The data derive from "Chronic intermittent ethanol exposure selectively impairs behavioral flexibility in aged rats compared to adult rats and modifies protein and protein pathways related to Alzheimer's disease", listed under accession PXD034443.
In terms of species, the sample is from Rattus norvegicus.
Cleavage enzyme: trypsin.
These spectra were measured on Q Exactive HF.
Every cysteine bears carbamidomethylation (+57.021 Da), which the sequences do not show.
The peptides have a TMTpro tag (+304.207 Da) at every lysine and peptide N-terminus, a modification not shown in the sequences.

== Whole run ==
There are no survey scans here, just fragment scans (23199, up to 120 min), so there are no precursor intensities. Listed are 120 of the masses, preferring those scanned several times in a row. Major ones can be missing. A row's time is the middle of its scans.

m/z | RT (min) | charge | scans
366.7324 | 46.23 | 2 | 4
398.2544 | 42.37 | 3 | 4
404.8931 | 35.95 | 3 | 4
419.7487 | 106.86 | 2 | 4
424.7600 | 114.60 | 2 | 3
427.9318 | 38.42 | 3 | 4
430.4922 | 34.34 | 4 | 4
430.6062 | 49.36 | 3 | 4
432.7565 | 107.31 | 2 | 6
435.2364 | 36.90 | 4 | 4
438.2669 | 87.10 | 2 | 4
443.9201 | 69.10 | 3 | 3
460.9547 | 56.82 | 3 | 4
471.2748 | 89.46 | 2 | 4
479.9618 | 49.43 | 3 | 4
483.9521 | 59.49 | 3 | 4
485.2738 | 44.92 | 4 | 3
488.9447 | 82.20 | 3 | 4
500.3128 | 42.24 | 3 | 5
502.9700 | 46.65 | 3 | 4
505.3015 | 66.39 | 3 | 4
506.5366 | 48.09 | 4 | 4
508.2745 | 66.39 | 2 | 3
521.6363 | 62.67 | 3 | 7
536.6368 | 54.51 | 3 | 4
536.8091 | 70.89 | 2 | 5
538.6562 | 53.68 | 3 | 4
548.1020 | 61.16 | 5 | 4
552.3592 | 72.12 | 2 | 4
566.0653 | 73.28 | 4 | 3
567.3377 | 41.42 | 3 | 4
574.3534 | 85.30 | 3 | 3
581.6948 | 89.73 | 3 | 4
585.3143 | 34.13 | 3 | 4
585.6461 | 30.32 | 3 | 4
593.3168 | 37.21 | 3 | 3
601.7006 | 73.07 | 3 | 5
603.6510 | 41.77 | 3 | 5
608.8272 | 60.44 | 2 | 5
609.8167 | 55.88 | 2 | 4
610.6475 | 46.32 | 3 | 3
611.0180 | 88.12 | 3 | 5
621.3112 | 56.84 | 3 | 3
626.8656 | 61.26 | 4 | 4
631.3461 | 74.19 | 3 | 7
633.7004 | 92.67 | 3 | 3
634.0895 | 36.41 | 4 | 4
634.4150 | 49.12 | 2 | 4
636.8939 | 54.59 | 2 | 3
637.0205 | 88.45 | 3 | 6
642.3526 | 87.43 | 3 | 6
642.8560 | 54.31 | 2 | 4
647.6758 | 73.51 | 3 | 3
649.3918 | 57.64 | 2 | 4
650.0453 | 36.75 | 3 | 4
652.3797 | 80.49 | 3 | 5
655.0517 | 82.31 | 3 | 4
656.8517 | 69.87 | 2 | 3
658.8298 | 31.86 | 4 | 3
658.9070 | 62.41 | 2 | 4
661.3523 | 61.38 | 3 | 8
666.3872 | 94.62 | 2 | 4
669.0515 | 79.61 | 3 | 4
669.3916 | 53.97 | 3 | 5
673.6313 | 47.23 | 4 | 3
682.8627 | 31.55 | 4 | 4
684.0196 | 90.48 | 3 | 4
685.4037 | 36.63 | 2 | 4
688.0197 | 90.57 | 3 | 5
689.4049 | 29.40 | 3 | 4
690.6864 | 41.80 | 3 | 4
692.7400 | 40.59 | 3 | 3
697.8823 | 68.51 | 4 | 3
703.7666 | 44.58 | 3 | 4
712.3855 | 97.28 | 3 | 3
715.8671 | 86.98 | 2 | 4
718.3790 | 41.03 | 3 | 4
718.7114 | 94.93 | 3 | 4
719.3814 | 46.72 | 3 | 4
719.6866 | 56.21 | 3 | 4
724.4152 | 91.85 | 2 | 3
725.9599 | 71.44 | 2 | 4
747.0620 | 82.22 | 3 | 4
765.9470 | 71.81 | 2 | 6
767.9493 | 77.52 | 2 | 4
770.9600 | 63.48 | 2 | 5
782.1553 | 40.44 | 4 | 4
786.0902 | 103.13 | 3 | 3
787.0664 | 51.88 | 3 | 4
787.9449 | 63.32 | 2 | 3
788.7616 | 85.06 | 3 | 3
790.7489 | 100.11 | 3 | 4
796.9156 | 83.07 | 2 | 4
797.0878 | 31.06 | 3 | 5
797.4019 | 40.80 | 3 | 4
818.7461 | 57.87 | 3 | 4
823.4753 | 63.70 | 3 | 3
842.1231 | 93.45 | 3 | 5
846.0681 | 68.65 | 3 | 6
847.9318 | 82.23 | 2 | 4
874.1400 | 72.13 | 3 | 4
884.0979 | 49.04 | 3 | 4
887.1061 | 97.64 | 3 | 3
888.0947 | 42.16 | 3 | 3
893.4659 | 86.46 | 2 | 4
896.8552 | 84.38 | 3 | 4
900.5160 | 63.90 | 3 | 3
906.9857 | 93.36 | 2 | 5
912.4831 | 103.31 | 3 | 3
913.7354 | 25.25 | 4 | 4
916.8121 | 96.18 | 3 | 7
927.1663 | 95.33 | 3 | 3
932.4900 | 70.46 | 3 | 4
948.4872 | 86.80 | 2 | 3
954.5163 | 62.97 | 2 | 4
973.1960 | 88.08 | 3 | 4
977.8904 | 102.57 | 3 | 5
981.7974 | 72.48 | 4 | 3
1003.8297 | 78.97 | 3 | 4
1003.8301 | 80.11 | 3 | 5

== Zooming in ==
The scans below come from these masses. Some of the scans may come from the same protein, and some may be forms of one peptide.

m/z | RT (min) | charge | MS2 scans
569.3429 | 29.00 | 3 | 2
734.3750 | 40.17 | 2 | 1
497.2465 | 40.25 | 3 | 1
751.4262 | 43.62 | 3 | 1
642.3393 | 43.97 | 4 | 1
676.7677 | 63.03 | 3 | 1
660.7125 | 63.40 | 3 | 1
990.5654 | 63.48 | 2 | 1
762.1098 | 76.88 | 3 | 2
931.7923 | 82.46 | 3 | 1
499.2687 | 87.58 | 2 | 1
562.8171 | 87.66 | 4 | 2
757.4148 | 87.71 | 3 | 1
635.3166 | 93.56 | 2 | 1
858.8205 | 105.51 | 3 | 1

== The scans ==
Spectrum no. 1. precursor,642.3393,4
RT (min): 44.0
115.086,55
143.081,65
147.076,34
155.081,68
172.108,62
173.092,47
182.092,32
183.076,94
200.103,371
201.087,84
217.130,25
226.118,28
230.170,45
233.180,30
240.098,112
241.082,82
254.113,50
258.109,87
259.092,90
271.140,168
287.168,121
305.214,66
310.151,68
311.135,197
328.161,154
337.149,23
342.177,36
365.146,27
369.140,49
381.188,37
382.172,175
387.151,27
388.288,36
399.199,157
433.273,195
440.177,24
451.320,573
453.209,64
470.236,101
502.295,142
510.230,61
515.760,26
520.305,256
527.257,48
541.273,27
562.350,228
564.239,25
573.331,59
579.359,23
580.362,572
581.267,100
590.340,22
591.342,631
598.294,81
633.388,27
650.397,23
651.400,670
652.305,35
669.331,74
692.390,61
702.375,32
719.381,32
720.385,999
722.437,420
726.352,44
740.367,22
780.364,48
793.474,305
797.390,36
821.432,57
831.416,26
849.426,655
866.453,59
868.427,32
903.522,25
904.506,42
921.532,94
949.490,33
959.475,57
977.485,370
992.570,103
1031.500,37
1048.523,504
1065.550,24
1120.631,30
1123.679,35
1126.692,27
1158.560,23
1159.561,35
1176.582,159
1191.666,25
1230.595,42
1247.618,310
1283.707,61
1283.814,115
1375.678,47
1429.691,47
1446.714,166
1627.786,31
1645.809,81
Interpreted peaks: 451.320: y1 +K, 580.362: y2 +E, 651.400: y3 +A, 722.437: y4 +A, 793.474: y5 +A, 921.532: y6 +Q, 992.570: y7 +A, 1120.631: y8 +Q, 1191.666: y9 +A, 433.273: b1 +Q, 520.305: b2 +S, 591.342: b3 +A, 720.385: b4 +E, 849.426: b5 +E, 977.485: b6 +Q, 1048.523: b7 +A, 1176.582: b8 +Q, 1247.618: b9 +A, 1375.678: b10 +Q, 1446.714: b11 +A, 1645.809: b13 +QA, 562.350: y2-H2O, 633.388: y3-H2O, 903.522: y6-H2O, 904.506: y6-NH3, 502.295: b2-H2O, 573.331: b3-H2O, 702.375: b4-H2O, 831.416: b5-H2O, 959.475: b6-H2O, 1031.500: b7-NH3, 1159.561: b8-NH3, 1230.595: b9-NH3, 1429.691: b11-NH3, 1627.786: b13-H2O, 692.390: a4, 821.432: a5, 949.490: a6, 115.086: internal-AA-CO, 143.081: internal-AA, 172.108: internal-QA-CO, 173.092: internal-AE-CO, 183.076: internal-AE-H2O, 200.103: internal-QA, 201.087: internal-AE, 240.098: internal-EQ-H2O, 241.082: internal-EE-H2O, 258.109: internal-EQ, 259.092: internal-EE, 271.140: internal-AQA, 328.161: internal-QAQ, 342.177: internal-AQAA, 369.140: internal-EEQ-H2O, 387.151: internal-EEQ, 399.199: internal-QAQA, 305.214: tag ion
Peptide: QSAEEQAQAQAQAQAAAEK
Match confidence: very strong

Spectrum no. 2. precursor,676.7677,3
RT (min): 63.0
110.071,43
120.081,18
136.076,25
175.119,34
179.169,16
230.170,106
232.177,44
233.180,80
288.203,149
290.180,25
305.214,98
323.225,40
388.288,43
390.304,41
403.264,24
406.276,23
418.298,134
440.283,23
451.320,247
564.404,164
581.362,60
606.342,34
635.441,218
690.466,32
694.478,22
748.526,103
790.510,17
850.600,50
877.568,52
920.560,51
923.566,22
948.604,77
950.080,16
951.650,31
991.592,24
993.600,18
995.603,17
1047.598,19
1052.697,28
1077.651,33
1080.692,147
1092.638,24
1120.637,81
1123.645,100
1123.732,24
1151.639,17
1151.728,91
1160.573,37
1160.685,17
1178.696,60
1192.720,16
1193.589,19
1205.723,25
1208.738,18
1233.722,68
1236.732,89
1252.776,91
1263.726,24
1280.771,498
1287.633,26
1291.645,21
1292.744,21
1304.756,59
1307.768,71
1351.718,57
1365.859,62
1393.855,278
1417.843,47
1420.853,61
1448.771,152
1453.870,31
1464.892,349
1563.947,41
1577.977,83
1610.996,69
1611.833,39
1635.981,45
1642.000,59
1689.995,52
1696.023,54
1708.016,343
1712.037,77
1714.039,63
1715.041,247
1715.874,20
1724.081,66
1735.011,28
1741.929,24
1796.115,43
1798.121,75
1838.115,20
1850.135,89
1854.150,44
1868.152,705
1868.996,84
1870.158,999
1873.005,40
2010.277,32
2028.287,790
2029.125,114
Interpreted peaks: 451.320: y1 +K, 564.404: y2 +L, 635.441: y3 +A, 748.526: y4 +I, 877.568: y5 +E, 948.604: y6 +A, 1077.651: y7 +E, 1178.696: y8 +T, 1610.996: y9 +K, 418.298: b1 +L, 850.600: b2 +K, 951.650: b3 +T, 1080.692: b4 +E, 1151.728: b5 +A, 1280.771: b6 +E, 1393.855: b7 +I, 1464.892: b8 +A, 1577.977: b9 +L, 1160.685: y8-H2O, 390.304: a1, 1052.697: a4, 1123.732: a5, 1252.776: a6, 1365.859: a7, 2028.287: p, 305.214: tag ion
Peptide: LKTEAEIALK
Match confidence: very strong

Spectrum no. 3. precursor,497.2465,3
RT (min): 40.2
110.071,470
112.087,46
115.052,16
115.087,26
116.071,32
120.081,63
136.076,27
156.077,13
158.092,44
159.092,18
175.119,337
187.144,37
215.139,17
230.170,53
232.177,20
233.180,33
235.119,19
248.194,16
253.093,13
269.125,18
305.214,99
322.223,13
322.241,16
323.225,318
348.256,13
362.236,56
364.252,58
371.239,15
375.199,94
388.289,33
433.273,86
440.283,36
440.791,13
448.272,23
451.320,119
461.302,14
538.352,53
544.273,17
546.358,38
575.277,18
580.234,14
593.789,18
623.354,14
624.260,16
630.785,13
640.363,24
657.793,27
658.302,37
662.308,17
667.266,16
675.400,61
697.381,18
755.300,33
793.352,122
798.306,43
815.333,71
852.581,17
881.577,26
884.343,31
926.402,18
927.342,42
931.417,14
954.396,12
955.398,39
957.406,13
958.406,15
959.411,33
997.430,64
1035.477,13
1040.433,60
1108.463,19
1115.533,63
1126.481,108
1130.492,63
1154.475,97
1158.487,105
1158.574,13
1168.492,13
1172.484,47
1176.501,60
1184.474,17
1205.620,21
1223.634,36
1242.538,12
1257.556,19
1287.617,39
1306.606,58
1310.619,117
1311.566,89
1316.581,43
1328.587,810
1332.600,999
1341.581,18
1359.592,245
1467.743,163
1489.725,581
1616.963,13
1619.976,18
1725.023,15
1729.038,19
Interpreted peaks: 175.119: y1 +R, 375.199: y3 +AE, 575.277: y5 +AE, 662.308: y6 +S, 793.352: y7 +M, 433.273: b1 +Q, 546.358: b2 +L, 697.381: b3 +E[+21.9819], 1115.533: b7, 158.092: y1-NH3, 927.342: y8-NH3, 1040.433: y9-NH3, 1489.725: p, 112.087: R-NH3 immonium, 305.214: tag ion
Peptide: QLEMSAEAER plus a sodium ion in place of a proton (+21.982 Da), site not determined
Match confidence: weak

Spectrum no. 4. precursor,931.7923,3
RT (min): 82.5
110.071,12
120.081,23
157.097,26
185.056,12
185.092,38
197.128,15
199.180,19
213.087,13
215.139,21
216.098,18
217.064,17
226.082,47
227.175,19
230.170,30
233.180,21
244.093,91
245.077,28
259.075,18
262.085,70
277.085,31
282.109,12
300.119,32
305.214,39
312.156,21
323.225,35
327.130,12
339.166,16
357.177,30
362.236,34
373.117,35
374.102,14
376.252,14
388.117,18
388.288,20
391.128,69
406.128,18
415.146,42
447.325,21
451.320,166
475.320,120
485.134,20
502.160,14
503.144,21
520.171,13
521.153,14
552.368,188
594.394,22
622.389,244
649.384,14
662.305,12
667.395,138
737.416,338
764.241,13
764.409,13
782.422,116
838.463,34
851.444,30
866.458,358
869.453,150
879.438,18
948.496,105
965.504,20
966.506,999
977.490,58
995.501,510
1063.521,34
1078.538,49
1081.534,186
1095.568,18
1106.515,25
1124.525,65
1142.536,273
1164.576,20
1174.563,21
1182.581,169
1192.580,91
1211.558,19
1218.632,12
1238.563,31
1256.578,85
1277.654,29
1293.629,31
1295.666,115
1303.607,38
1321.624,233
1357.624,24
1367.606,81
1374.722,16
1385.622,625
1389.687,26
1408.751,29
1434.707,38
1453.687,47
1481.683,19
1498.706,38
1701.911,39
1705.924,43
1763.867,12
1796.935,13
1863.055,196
Interpreted peaks: 451.320: y1 +K, 552.368: y2 +T, 667.395: y3 +D, 782.422: y4 +D, 869.453: y5 +S, 966.506: y6 +P, 1081.534: y7 +D, 1182.581: y8 +T, 1295.666: y9 +L, 1408.751: y10 +I, 362.236: b1 +G, 475.320: b2 +L, 622.389: b3 +F, 737.416: b4 +D, 866.458: b5 +E, 995.501: b6 +E, 1142.536: b7 +M[+15.9949], 1256.578: b8 +N, 1385.622: b9 +E, 1498.706: b10 +I, 649.384: y3-H2O, 764.409: y4-H2O, 851.444: y5-H2O, 948.496: y6-H2O, 1063.521: y7-H2O, 1164.576: y8-H2O, 1277.654: y9-H2O, 977.490: b6-H2O, 1078.538: b7-CH4SO, 1124.525: b7-H2O, 1192.580: b8-CH4SO, 1238.563: b8-H2O, 1321.624: b9-CH4SO, 1367.606: b9-H2O, 1434.707: b10-CH4SO, 1481.683: b10-NH3, 1763.867: b13-CH4SO, 447.325: a2, 594.394: a3, 838.463: a5, 1357.624: a9, 157.097: internal-PS-CO, 185.092: internal-PS, 197.128: internal-LT-H2O, 199.180: internal-IL-CO, 213.087: internal-DP, 215.139: internal-LT, 216.098: internal-NE-CO, 226.082: internal-NE-H2O, 227.175: internal-IL, 244.093: internal-NE, 245.077: internal-DE, 259.075: internal-EM[+15.9949]-H2O, 262.085: internal-M[+15.9949]N, 277.085: internal-EM[+15.9949], 282.109: internal-DPS-H2O, 300.119: internal-DPS, 339.166: internal-NEI-H2O, 357.177: internal-NEI, 373.117: internal-EM[+15.9949]N-H2O, 388.117: internal-EEM[+15.9949]-H2O, 391.128: internal-EM[+15.9949]N, 406.128: internal-EEM[+15.9949], 415.146: internal-DPSD, 520.171: internal-EEM[+15.9949]N, 521.153: internal-DEEM[+15.9949], 120.081: F immonium, 305.214: tag ion
Peptide: GLFDEEM[+15.9949]NEILTDPSDDTK
Match confidence: very strong

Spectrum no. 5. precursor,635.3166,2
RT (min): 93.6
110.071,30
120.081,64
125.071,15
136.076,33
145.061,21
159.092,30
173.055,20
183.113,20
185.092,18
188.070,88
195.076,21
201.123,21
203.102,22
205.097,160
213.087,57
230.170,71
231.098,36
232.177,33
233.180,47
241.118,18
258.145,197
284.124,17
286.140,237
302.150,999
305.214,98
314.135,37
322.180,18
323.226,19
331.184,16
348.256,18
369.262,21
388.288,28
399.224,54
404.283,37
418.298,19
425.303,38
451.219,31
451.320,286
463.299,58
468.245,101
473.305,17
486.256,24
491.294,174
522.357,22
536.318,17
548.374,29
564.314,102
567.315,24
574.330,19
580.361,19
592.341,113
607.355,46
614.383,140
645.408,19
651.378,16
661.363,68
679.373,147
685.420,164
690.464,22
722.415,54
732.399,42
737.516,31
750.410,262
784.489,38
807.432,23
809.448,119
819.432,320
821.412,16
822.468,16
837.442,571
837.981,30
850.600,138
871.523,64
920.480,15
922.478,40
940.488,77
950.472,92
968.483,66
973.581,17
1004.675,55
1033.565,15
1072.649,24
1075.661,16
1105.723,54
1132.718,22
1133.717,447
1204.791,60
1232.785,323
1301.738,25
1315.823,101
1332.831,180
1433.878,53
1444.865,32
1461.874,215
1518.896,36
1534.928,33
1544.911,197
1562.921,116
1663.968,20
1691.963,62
Interpreted peaks: 205.097: y1 +W, 302.150: y2 +P, 491.294: b1 +W, 592.341: b2 +T, 679.373: b3 +S, 750.410: b4 +A, 837.442: b5 +S, 968.483: b6 +M, 574.330: b2-H2O, 661.363: b3-H2O, 732.399: b4-H2O, 819.432: b5-H2O, 950.472: b6-H2O, 463.299: a1, 651.378: a3, 722.415: a4, 809.448: a5, 940.488: a6, 159.092: W immonium, 305.214: tag ion
Peptide: WTSASMPW
Match confidence: very strong

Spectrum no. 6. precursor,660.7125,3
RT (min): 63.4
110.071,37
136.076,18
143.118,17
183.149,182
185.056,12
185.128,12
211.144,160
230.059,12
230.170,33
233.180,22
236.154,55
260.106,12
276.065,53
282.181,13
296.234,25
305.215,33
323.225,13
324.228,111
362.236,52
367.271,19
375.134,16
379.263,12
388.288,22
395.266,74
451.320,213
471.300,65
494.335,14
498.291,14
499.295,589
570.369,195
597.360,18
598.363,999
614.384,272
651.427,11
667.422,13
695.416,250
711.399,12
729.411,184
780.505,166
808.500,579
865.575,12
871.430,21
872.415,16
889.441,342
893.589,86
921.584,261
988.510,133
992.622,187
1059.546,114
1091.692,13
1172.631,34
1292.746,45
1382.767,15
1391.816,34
Interpreted peaks: 451.320: y1 +K, 614.384: y2 +Y, 729.411: y3 +D, 889.441: y4 +C, 988.510: y5 +V, 1059.546: y6 +A, 1172.631: y7 +L, 1382.767: y9 +PL, 362.236: b1 +G, 499.295: b2 +H, 598.363: b3 +V, 695.416: b4 +P, 808.500: b5 +L, 921.584: b6 +L, 992.622: b7 +A, 1091.692: b8 +V, 597.360: y2-NH3, 711.399: y3-H2O, 871.430: y4-H2O, 872.415: y4-NH3, 471.300: a2, 570.369: a3, 667.422: a4, 780.505: a5, 893.589: a6, 183.149: internal-PL-CO, 185.128: internal-LA, 211.144: internal-PL, 260.106: internal-VC, 276.065: internal-CD, 324.228: internal-PLL, 375.134: internal-VCD, 395.266: internal-PLLA, 494.335: internal-PLLAV, 110.071: H immonium, 136.076: Y immonium, 305.215: tag ion
Peptide: GHVPLLAVCDYK
Match confidence: very strong

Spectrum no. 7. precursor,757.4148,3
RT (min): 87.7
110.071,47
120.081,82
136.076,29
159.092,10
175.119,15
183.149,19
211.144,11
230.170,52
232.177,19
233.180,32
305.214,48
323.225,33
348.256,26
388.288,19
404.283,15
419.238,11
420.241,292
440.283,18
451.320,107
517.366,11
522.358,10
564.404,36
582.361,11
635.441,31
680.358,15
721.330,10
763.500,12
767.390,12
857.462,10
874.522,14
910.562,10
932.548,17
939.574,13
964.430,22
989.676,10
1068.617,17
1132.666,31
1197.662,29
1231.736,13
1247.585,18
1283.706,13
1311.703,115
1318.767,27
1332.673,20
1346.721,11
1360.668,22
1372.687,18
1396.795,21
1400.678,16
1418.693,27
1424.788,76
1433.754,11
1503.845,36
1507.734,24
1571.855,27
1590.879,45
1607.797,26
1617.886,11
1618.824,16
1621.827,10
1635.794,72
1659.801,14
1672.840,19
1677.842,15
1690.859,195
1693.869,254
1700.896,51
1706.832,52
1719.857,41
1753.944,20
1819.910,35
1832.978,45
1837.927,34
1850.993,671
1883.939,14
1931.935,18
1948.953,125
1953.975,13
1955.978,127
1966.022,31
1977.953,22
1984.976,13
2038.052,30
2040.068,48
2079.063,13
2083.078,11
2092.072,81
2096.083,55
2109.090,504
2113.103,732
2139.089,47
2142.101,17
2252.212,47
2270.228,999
Interpreted peaks: no assignments
Peptide: unknown

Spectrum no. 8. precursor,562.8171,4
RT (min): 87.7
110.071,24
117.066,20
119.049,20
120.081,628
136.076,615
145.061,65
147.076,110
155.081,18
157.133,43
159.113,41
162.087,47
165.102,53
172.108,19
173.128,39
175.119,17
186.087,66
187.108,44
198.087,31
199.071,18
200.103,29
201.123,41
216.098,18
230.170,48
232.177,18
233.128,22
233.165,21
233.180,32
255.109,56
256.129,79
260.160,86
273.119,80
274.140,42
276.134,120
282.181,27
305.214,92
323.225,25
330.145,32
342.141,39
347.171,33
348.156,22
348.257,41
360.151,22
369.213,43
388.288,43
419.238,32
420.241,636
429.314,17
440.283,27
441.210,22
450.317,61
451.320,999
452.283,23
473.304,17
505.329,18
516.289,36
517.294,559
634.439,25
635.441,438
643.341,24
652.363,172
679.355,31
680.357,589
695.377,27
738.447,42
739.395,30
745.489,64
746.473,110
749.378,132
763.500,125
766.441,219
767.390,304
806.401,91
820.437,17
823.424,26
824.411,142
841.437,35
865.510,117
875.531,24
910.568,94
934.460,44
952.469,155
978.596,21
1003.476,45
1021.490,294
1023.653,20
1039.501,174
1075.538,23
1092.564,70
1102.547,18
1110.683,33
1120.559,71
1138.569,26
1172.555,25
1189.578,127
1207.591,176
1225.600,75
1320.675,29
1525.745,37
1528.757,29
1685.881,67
Interpreted peaks: 451.320: y1 +K, 635.441: y3 +AL, 763.500: y4 +Q, 910.568: y5 +F, 1023.653: y6 +L, 1110.683: y7 +S, 420.241: b1 +D, 517.294: b2 +P, 680.357: b3 +Y, 767.390: b4 +S, 824.411: b5 +G, 952.469: b6 +Q, 1039.501: b7 +S, 1138.569: b8 +V, 1225.600: b9 +S, 745.489: y4-H2O, 746.473: y4-NH3, 749.378: b4-H2O, 806.401: b5-H2O, 934.460: b6-H2O, 1021.490: b7-H2O, 1120.559: b8-H2O, 1207.591: b9-H2O, 1320.675: b10-H2O, 652.363: a3, 739.395: a4, 117.066: internal-SG-CO, 145.061: internal-SG, 159.113: internal-SV-CO, 172.108: internal-QA-CO, 173.128: internal-SL-CO, 186.087: internal-GQ, 187.108: internal-SV, 198.087: internal-QS-H2O, 200.103: internal-QA, 201.123: internal-SL, 216.098: internal-QS, 255.109: internal-SGQ-H2O, 256.129: internal-SVS-H2O, 273.119: internal-SGQ, 274.140: internal-SVS, 276.134: internal-FQ, 330.145: internal-PYS-H2O, 347.171: internal-FQA, 348.156: internal-PYS, 360.151: internal-SGQS, 120.081: F immonium, 136.076: Y immonium, 305.214: tag ion
Peptide: DPYSGQSVSLFQALK
Match confidence: very strong

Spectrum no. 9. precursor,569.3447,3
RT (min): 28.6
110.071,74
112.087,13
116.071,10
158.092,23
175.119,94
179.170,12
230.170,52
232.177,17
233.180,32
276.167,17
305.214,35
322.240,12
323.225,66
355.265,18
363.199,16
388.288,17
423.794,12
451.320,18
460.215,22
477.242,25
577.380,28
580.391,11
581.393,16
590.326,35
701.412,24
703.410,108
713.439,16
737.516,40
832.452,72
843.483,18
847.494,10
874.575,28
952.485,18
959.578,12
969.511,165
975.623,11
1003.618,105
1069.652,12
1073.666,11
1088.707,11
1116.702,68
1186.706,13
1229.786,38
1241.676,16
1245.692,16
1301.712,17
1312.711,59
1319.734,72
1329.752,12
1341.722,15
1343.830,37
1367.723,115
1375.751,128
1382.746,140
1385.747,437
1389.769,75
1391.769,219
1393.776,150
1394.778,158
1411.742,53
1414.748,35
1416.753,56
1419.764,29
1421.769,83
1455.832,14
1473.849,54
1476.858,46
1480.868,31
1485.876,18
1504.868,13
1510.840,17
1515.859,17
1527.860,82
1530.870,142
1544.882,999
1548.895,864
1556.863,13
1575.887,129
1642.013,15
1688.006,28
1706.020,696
Interpreted peaks: 175.119: y1 +R, 276.167: y2 +T, 363.199: y3 +S, 477.242: y4 +N, 590.326: y5 +L, 703.410: y6 +L, 832.452: y7 +E, 969.511: y8 +H, 737.516: b1 +K, 874.575: b2 +H, 1003.618: b3 +E, 1116.702: b4 +L, 1229.786: b5 +L, 1343.830: b6 +N, 158.092: y1-NH3, 460.215: y4-NH3, 952.485: y8-NH3, 975.623: a3, 1088.707: a4, 1706.020: p, 110.071: H immonium, 112.087: R-NH3 immonium, 305.214: tag ion
Peptide: KHELLNSTR
Match confidence: very strong

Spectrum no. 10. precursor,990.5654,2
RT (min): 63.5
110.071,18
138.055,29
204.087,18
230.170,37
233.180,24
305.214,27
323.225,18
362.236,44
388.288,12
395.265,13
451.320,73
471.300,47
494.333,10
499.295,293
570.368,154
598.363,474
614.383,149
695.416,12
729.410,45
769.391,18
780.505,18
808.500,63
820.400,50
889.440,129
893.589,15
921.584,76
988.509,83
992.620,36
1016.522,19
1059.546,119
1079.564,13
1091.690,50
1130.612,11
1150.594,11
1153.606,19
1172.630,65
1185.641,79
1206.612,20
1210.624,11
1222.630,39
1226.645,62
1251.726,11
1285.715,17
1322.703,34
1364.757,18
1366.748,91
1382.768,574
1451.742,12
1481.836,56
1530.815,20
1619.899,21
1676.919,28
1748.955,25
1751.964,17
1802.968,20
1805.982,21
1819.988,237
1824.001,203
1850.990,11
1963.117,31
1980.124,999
Same neutral mass as scan 6, at another charge and at about the same time. The peaks in common include scan 6's y1, y2, y3, y4, y5, y6, y7 and y9.
Interpreted peaks: 451.320: y1 +K, 614.383: y2 +Y, 729.410: y3 +D, 889.440: y4 +C, 988.509: y5 +V, 1059.546: y6 +A, 1172.630: y7 +L, 1285.715: y8 +L, 1382.768: y9 +P, 1481.836: y10 +V, 362.236: b1 +G, 499.295: b2 +H, 598.363: b3 +V, 695.416: b4 +P, 808.500: b5 +L, 921.584: b6 +L, 992.620: b7 +A, 1091.690: b8 +V, 1251.726: b9 +C, 1366.748: b10 +D, 1364.757: y9-H2O, 471.300: a2, 570.368: a3, 780.505: a5, 893.589: a6, 1980.124: p, 395.265: internal-PLLA, 494.333: internal-PLLAV, 110.071: H immonium, 305.214: tag ion
Peptide: GHVPLLAVCDYK
Match confidence: very strong

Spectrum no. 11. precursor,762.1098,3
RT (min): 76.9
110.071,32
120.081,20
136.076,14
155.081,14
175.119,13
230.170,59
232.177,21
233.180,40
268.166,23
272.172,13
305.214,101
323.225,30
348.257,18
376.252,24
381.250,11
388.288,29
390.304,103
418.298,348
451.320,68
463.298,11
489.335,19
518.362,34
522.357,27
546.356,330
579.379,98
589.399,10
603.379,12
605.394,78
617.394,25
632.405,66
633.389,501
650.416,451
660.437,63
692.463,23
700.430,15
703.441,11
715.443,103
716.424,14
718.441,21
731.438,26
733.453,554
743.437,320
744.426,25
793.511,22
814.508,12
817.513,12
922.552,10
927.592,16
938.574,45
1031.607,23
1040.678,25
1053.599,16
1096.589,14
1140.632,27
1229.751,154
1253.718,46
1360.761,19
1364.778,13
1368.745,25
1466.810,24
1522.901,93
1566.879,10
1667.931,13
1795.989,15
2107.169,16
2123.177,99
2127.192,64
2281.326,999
Interpreted peaks: 175.119: y1 +R, 272.172: y2 +P, 938.574: y5 +AYK, 1053.599: y6 +D, 1140.632: y7 +S, 1253.718: y8 +L, 1368.745: y9 +D, 1566.879: y11 +VV, 1667.931: y12 +T, 1795.989: y13 +Q, 376.252: b1 +A, 489.335: b2 +I, 617.394: b3 +Q, 718.441: b4 +T, 817.513: b5 +V, 1031.607: b7 +VD, 700.430: b4-H2O, 348.257: a1, 589.399: a3, 136.076: Y immonium, 305.214: tag ion
Peptide: AIQTVVDLSDAYKPR
Match confidence: strong

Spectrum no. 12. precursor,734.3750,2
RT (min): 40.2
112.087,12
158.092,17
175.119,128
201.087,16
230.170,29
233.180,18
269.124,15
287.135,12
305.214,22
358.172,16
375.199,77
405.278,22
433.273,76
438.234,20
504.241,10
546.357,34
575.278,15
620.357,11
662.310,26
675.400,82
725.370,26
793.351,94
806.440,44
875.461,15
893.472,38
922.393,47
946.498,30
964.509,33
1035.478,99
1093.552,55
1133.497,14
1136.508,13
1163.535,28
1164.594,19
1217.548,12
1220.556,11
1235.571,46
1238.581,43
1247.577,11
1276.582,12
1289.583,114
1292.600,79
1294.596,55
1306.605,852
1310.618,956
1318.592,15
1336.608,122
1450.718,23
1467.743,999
Interpreted peaks: 175.119: y1 +R, 375.199: y3 +AE, 504.241: y4 +E, 575.278: y5 +A, 662.310: y6 +S, 793.351: y7 +M, 922.393: y8 +E, 1035.478: y9 +L, 433.273: b1 +Q, 546.357: b2 +L, 675.400: b3 +E, 806.440: b4 +M, 893.472: b5 +S, 964.509: b6 +A, 1093.552: b7 +E, 1164.594: b8 +A, 158.092: y1-NH3, 287.135: y2-NH3, 358.172: y3-NH3, 875.461: b5-H2O, 946.498: b6-H2O, 405.278: a1, 725.370: p-H2O++, 1467.743: p, 112.087: R-NH3 immonium, 305.214: tag ion
Peptide: QLEMSAEAER
Match confidence: very strong

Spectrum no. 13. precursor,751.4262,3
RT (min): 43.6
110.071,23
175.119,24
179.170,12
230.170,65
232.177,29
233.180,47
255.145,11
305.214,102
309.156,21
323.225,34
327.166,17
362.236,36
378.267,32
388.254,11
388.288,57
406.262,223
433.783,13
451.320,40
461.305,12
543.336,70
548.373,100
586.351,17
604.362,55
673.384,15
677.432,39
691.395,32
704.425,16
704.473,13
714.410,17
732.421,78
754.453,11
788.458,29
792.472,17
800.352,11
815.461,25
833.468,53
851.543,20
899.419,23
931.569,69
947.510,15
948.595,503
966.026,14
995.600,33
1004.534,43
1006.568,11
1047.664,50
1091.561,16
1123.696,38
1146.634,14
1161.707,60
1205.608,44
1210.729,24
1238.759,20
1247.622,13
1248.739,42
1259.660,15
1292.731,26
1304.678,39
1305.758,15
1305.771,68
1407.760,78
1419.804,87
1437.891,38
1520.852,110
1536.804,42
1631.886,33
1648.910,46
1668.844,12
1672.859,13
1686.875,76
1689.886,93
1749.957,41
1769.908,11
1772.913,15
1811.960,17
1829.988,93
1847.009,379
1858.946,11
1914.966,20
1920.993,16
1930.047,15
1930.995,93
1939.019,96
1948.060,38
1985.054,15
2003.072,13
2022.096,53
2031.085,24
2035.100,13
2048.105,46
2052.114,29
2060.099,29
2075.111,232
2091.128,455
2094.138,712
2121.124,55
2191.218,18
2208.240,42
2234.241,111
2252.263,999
Interpreted peaks: 175.119: y1 +R, 704.473: y3 +KP, 851.543: y4 +F, 948.595: y5 +P, 1047.664: y6 +V, 1161.707: y7 +N, 1248.739: y8 +S, 1305.758: y9 +G, 1419.804: y10 +N, 1520.852: y11 +T, 1648.910: y12 +Q, 1749.957: y13 +T, 1847.009: y14 +P, 406.262: b1 +T, 604.362: b3 +PT, 732.421: b4 +Q, 833.468: b5 +T, 947.510: b6 +N, 1004.534: b7 +G, 1091.561: b8 +S, 1205.608: b9 +N, 1304.678: b10 +V, 255.145: y2-NH3, 931.569: y5-NH3, 1631.886: y12-NH3, 1829.988: y14-NH3, 586.351: b3-H2O, 714.410: b4-H2O, 815.461: b5-H2O, 378.267: a1, 704.425: a4, 2252.263: p, 309.156: internal-PTQ-H2O, 327.166: internal-PTQ, 677.432: internal-PFK, 305.214: tag ion
Peptide: TPTQTNGSNVPFKPR
Match confidence: very strong

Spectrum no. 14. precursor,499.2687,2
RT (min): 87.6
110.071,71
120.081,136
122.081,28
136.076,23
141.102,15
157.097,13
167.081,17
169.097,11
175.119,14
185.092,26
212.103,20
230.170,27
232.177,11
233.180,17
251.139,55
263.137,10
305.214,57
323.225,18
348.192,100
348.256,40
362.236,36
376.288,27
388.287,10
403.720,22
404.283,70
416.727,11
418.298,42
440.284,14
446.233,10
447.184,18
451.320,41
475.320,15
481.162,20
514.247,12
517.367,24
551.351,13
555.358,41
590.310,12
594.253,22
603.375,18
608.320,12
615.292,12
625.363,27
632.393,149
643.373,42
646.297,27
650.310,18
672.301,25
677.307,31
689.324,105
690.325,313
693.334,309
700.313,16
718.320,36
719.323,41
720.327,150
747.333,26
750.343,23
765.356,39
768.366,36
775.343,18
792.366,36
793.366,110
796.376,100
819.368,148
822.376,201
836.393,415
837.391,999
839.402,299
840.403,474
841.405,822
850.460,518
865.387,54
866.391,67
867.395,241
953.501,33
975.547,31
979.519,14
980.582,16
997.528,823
Interpreted peaks: no assignments
Peptide: unidentified

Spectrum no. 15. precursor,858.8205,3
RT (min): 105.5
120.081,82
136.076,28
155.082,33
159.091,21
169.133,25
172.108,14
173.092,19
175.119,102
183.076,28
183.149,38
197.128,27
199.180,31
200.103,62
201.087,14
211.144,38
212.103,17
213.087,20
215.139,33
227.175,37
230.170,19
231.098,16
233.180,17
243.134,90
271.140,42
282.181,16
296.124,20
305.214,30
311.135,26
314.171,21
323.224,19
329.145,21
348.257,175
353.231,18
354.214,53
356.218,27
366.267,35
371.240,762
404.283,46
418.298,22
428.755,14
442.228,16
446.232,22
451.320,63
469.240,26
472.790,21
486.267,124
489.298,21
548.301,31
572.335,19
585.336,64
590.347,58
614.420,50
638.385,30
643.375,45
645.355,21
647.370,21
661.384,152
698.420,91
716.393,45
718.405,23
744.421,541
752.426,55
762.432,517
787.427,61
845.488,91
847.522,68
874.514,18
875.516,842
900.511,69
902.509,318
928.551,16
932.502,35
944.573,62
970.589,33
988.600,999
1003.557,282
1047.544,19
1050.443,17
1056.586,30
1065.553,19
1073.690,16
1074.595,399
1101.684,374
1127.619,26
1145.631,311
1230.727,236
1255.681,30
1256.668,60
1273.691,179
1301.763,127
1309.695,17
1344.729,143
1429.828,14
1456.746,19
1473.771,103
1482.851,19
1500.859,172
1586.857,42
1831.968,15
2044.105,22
Interpreted peaks: 175.119: y1 +R, 371.240: y3 +PV, 486.267: y4 +D, 585.336: y5 +V, 698.420: y6 +L, 845.488: y7 +F, 902.509: y8 +G, 1003.557: y9 +T, 1074.595: y10 +A, 1145.631: y11 +A, 1273.691: y12 +Q, 1344.729: y13 +A, 1473.771: y14 +E, 1586.857: y15 +L, 489.298: b2 +PS, 590.347: b3 +T, 661.384: b4 +A, 762.432: b5 +T, 875.516: b6 +L, 988.600: b7 +L, 1101.684: b8 +L, 1230.727: b9 +E, 1301.763: b10 +A, 1429.828: b11 +Q, 1500.859: b12 +A, 353.231: y3-H2O, 354.214: y3-NH3, 469.240: y4-NH3, 1056.586: y10-H2O, 1127.619: y11-H2O, 1255.681: y12-H2O, 1256.668: y12-NH3, 1456.746: y14-NH3, 572.335: b3-H2O, 643.375: b4-H2O, 744.421: b5-H2O, 970.589: b7-H2O, 1482.851: b12-H2O, 847.522: a6, 1073.690: a8, 155.082: internal-TA-H2O, 169.133: internal-PV-CO, 172.108: internal-AQ-CO, 173.092: internal-TA, 183.076: internal-EA-H2O, 197.128: internal-PV, 199.180: internal-LL-CO, 200.103: internal-AQ, 201.087: internal-EA, 213.087: internal-DP, 215.139: internal-TL, 227.175: internal-LL, 243.134: internal-LE, 271.140: internal-AQA, 311.135: internal-EAQ-H2O, 314.171: internal-LEA, 329.145: internal-EAQ, 356.218: internal-LLE, 442.228: internal-LEAQ, 120.081: F immonium, 305.214: tag ion
Peptide: PSTATLLLEAQAATGFLVDPVR
Match confidence: very strong

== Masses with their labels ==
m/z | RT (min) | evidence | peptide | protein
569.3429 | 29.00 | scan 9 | KHELLNSTR | Gtf2i
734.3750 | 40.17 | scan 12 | QLEMSAEAER | Plec
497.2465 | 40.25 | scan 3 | QLEMSAEAER with a sodium ion in place of a proton (+21.982 Da) (unlocalised) (only a guess) | Plec, if the peptide is right
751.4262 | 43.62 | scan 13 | TPTQTNGSNVPFKPR | Gtf2i
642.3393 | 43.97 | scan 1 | QSAEEQAQAQAQAQAAAEK | Plec
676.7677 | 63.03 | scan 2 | LKTEAEIALK | Plec
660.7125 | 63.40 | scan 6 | GHVPLLAVCDYK | Plec
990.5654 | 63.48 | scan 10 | GHVPLLAVCDYK | Plec
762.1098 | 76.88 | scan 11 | AIQTVVDLSDAYKPR | Ccdc93
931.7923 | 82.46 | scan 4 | GLFDEEM[+15.9949]NEILTDPSDDTK | Plec
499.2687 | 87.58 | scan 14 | unassigned | -
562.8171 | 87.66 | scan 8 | DPYSGQSVSLFQALK | Plec
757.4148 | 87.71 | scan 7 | unassigned | -
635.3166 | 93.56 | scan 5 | WTSASMPW | Asrgl1
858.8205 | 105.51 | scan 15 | PSTATLLLEAQAATGFLVDPVR | a variant or close relative of Plec

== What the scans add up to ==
- Scans 1, 2, 4, 6, 8, 10, 12 and 15: 7 peptides of Plectin (Plec, P30427) or of its close relatives. Scan 3 may belong here too.
- Scans 9 and 13: 2 peptides of General transcription factor II-I (Gtf2i, Q5U2Y1). These scans cover residues 416-424 and 684-698 of its 979 residues.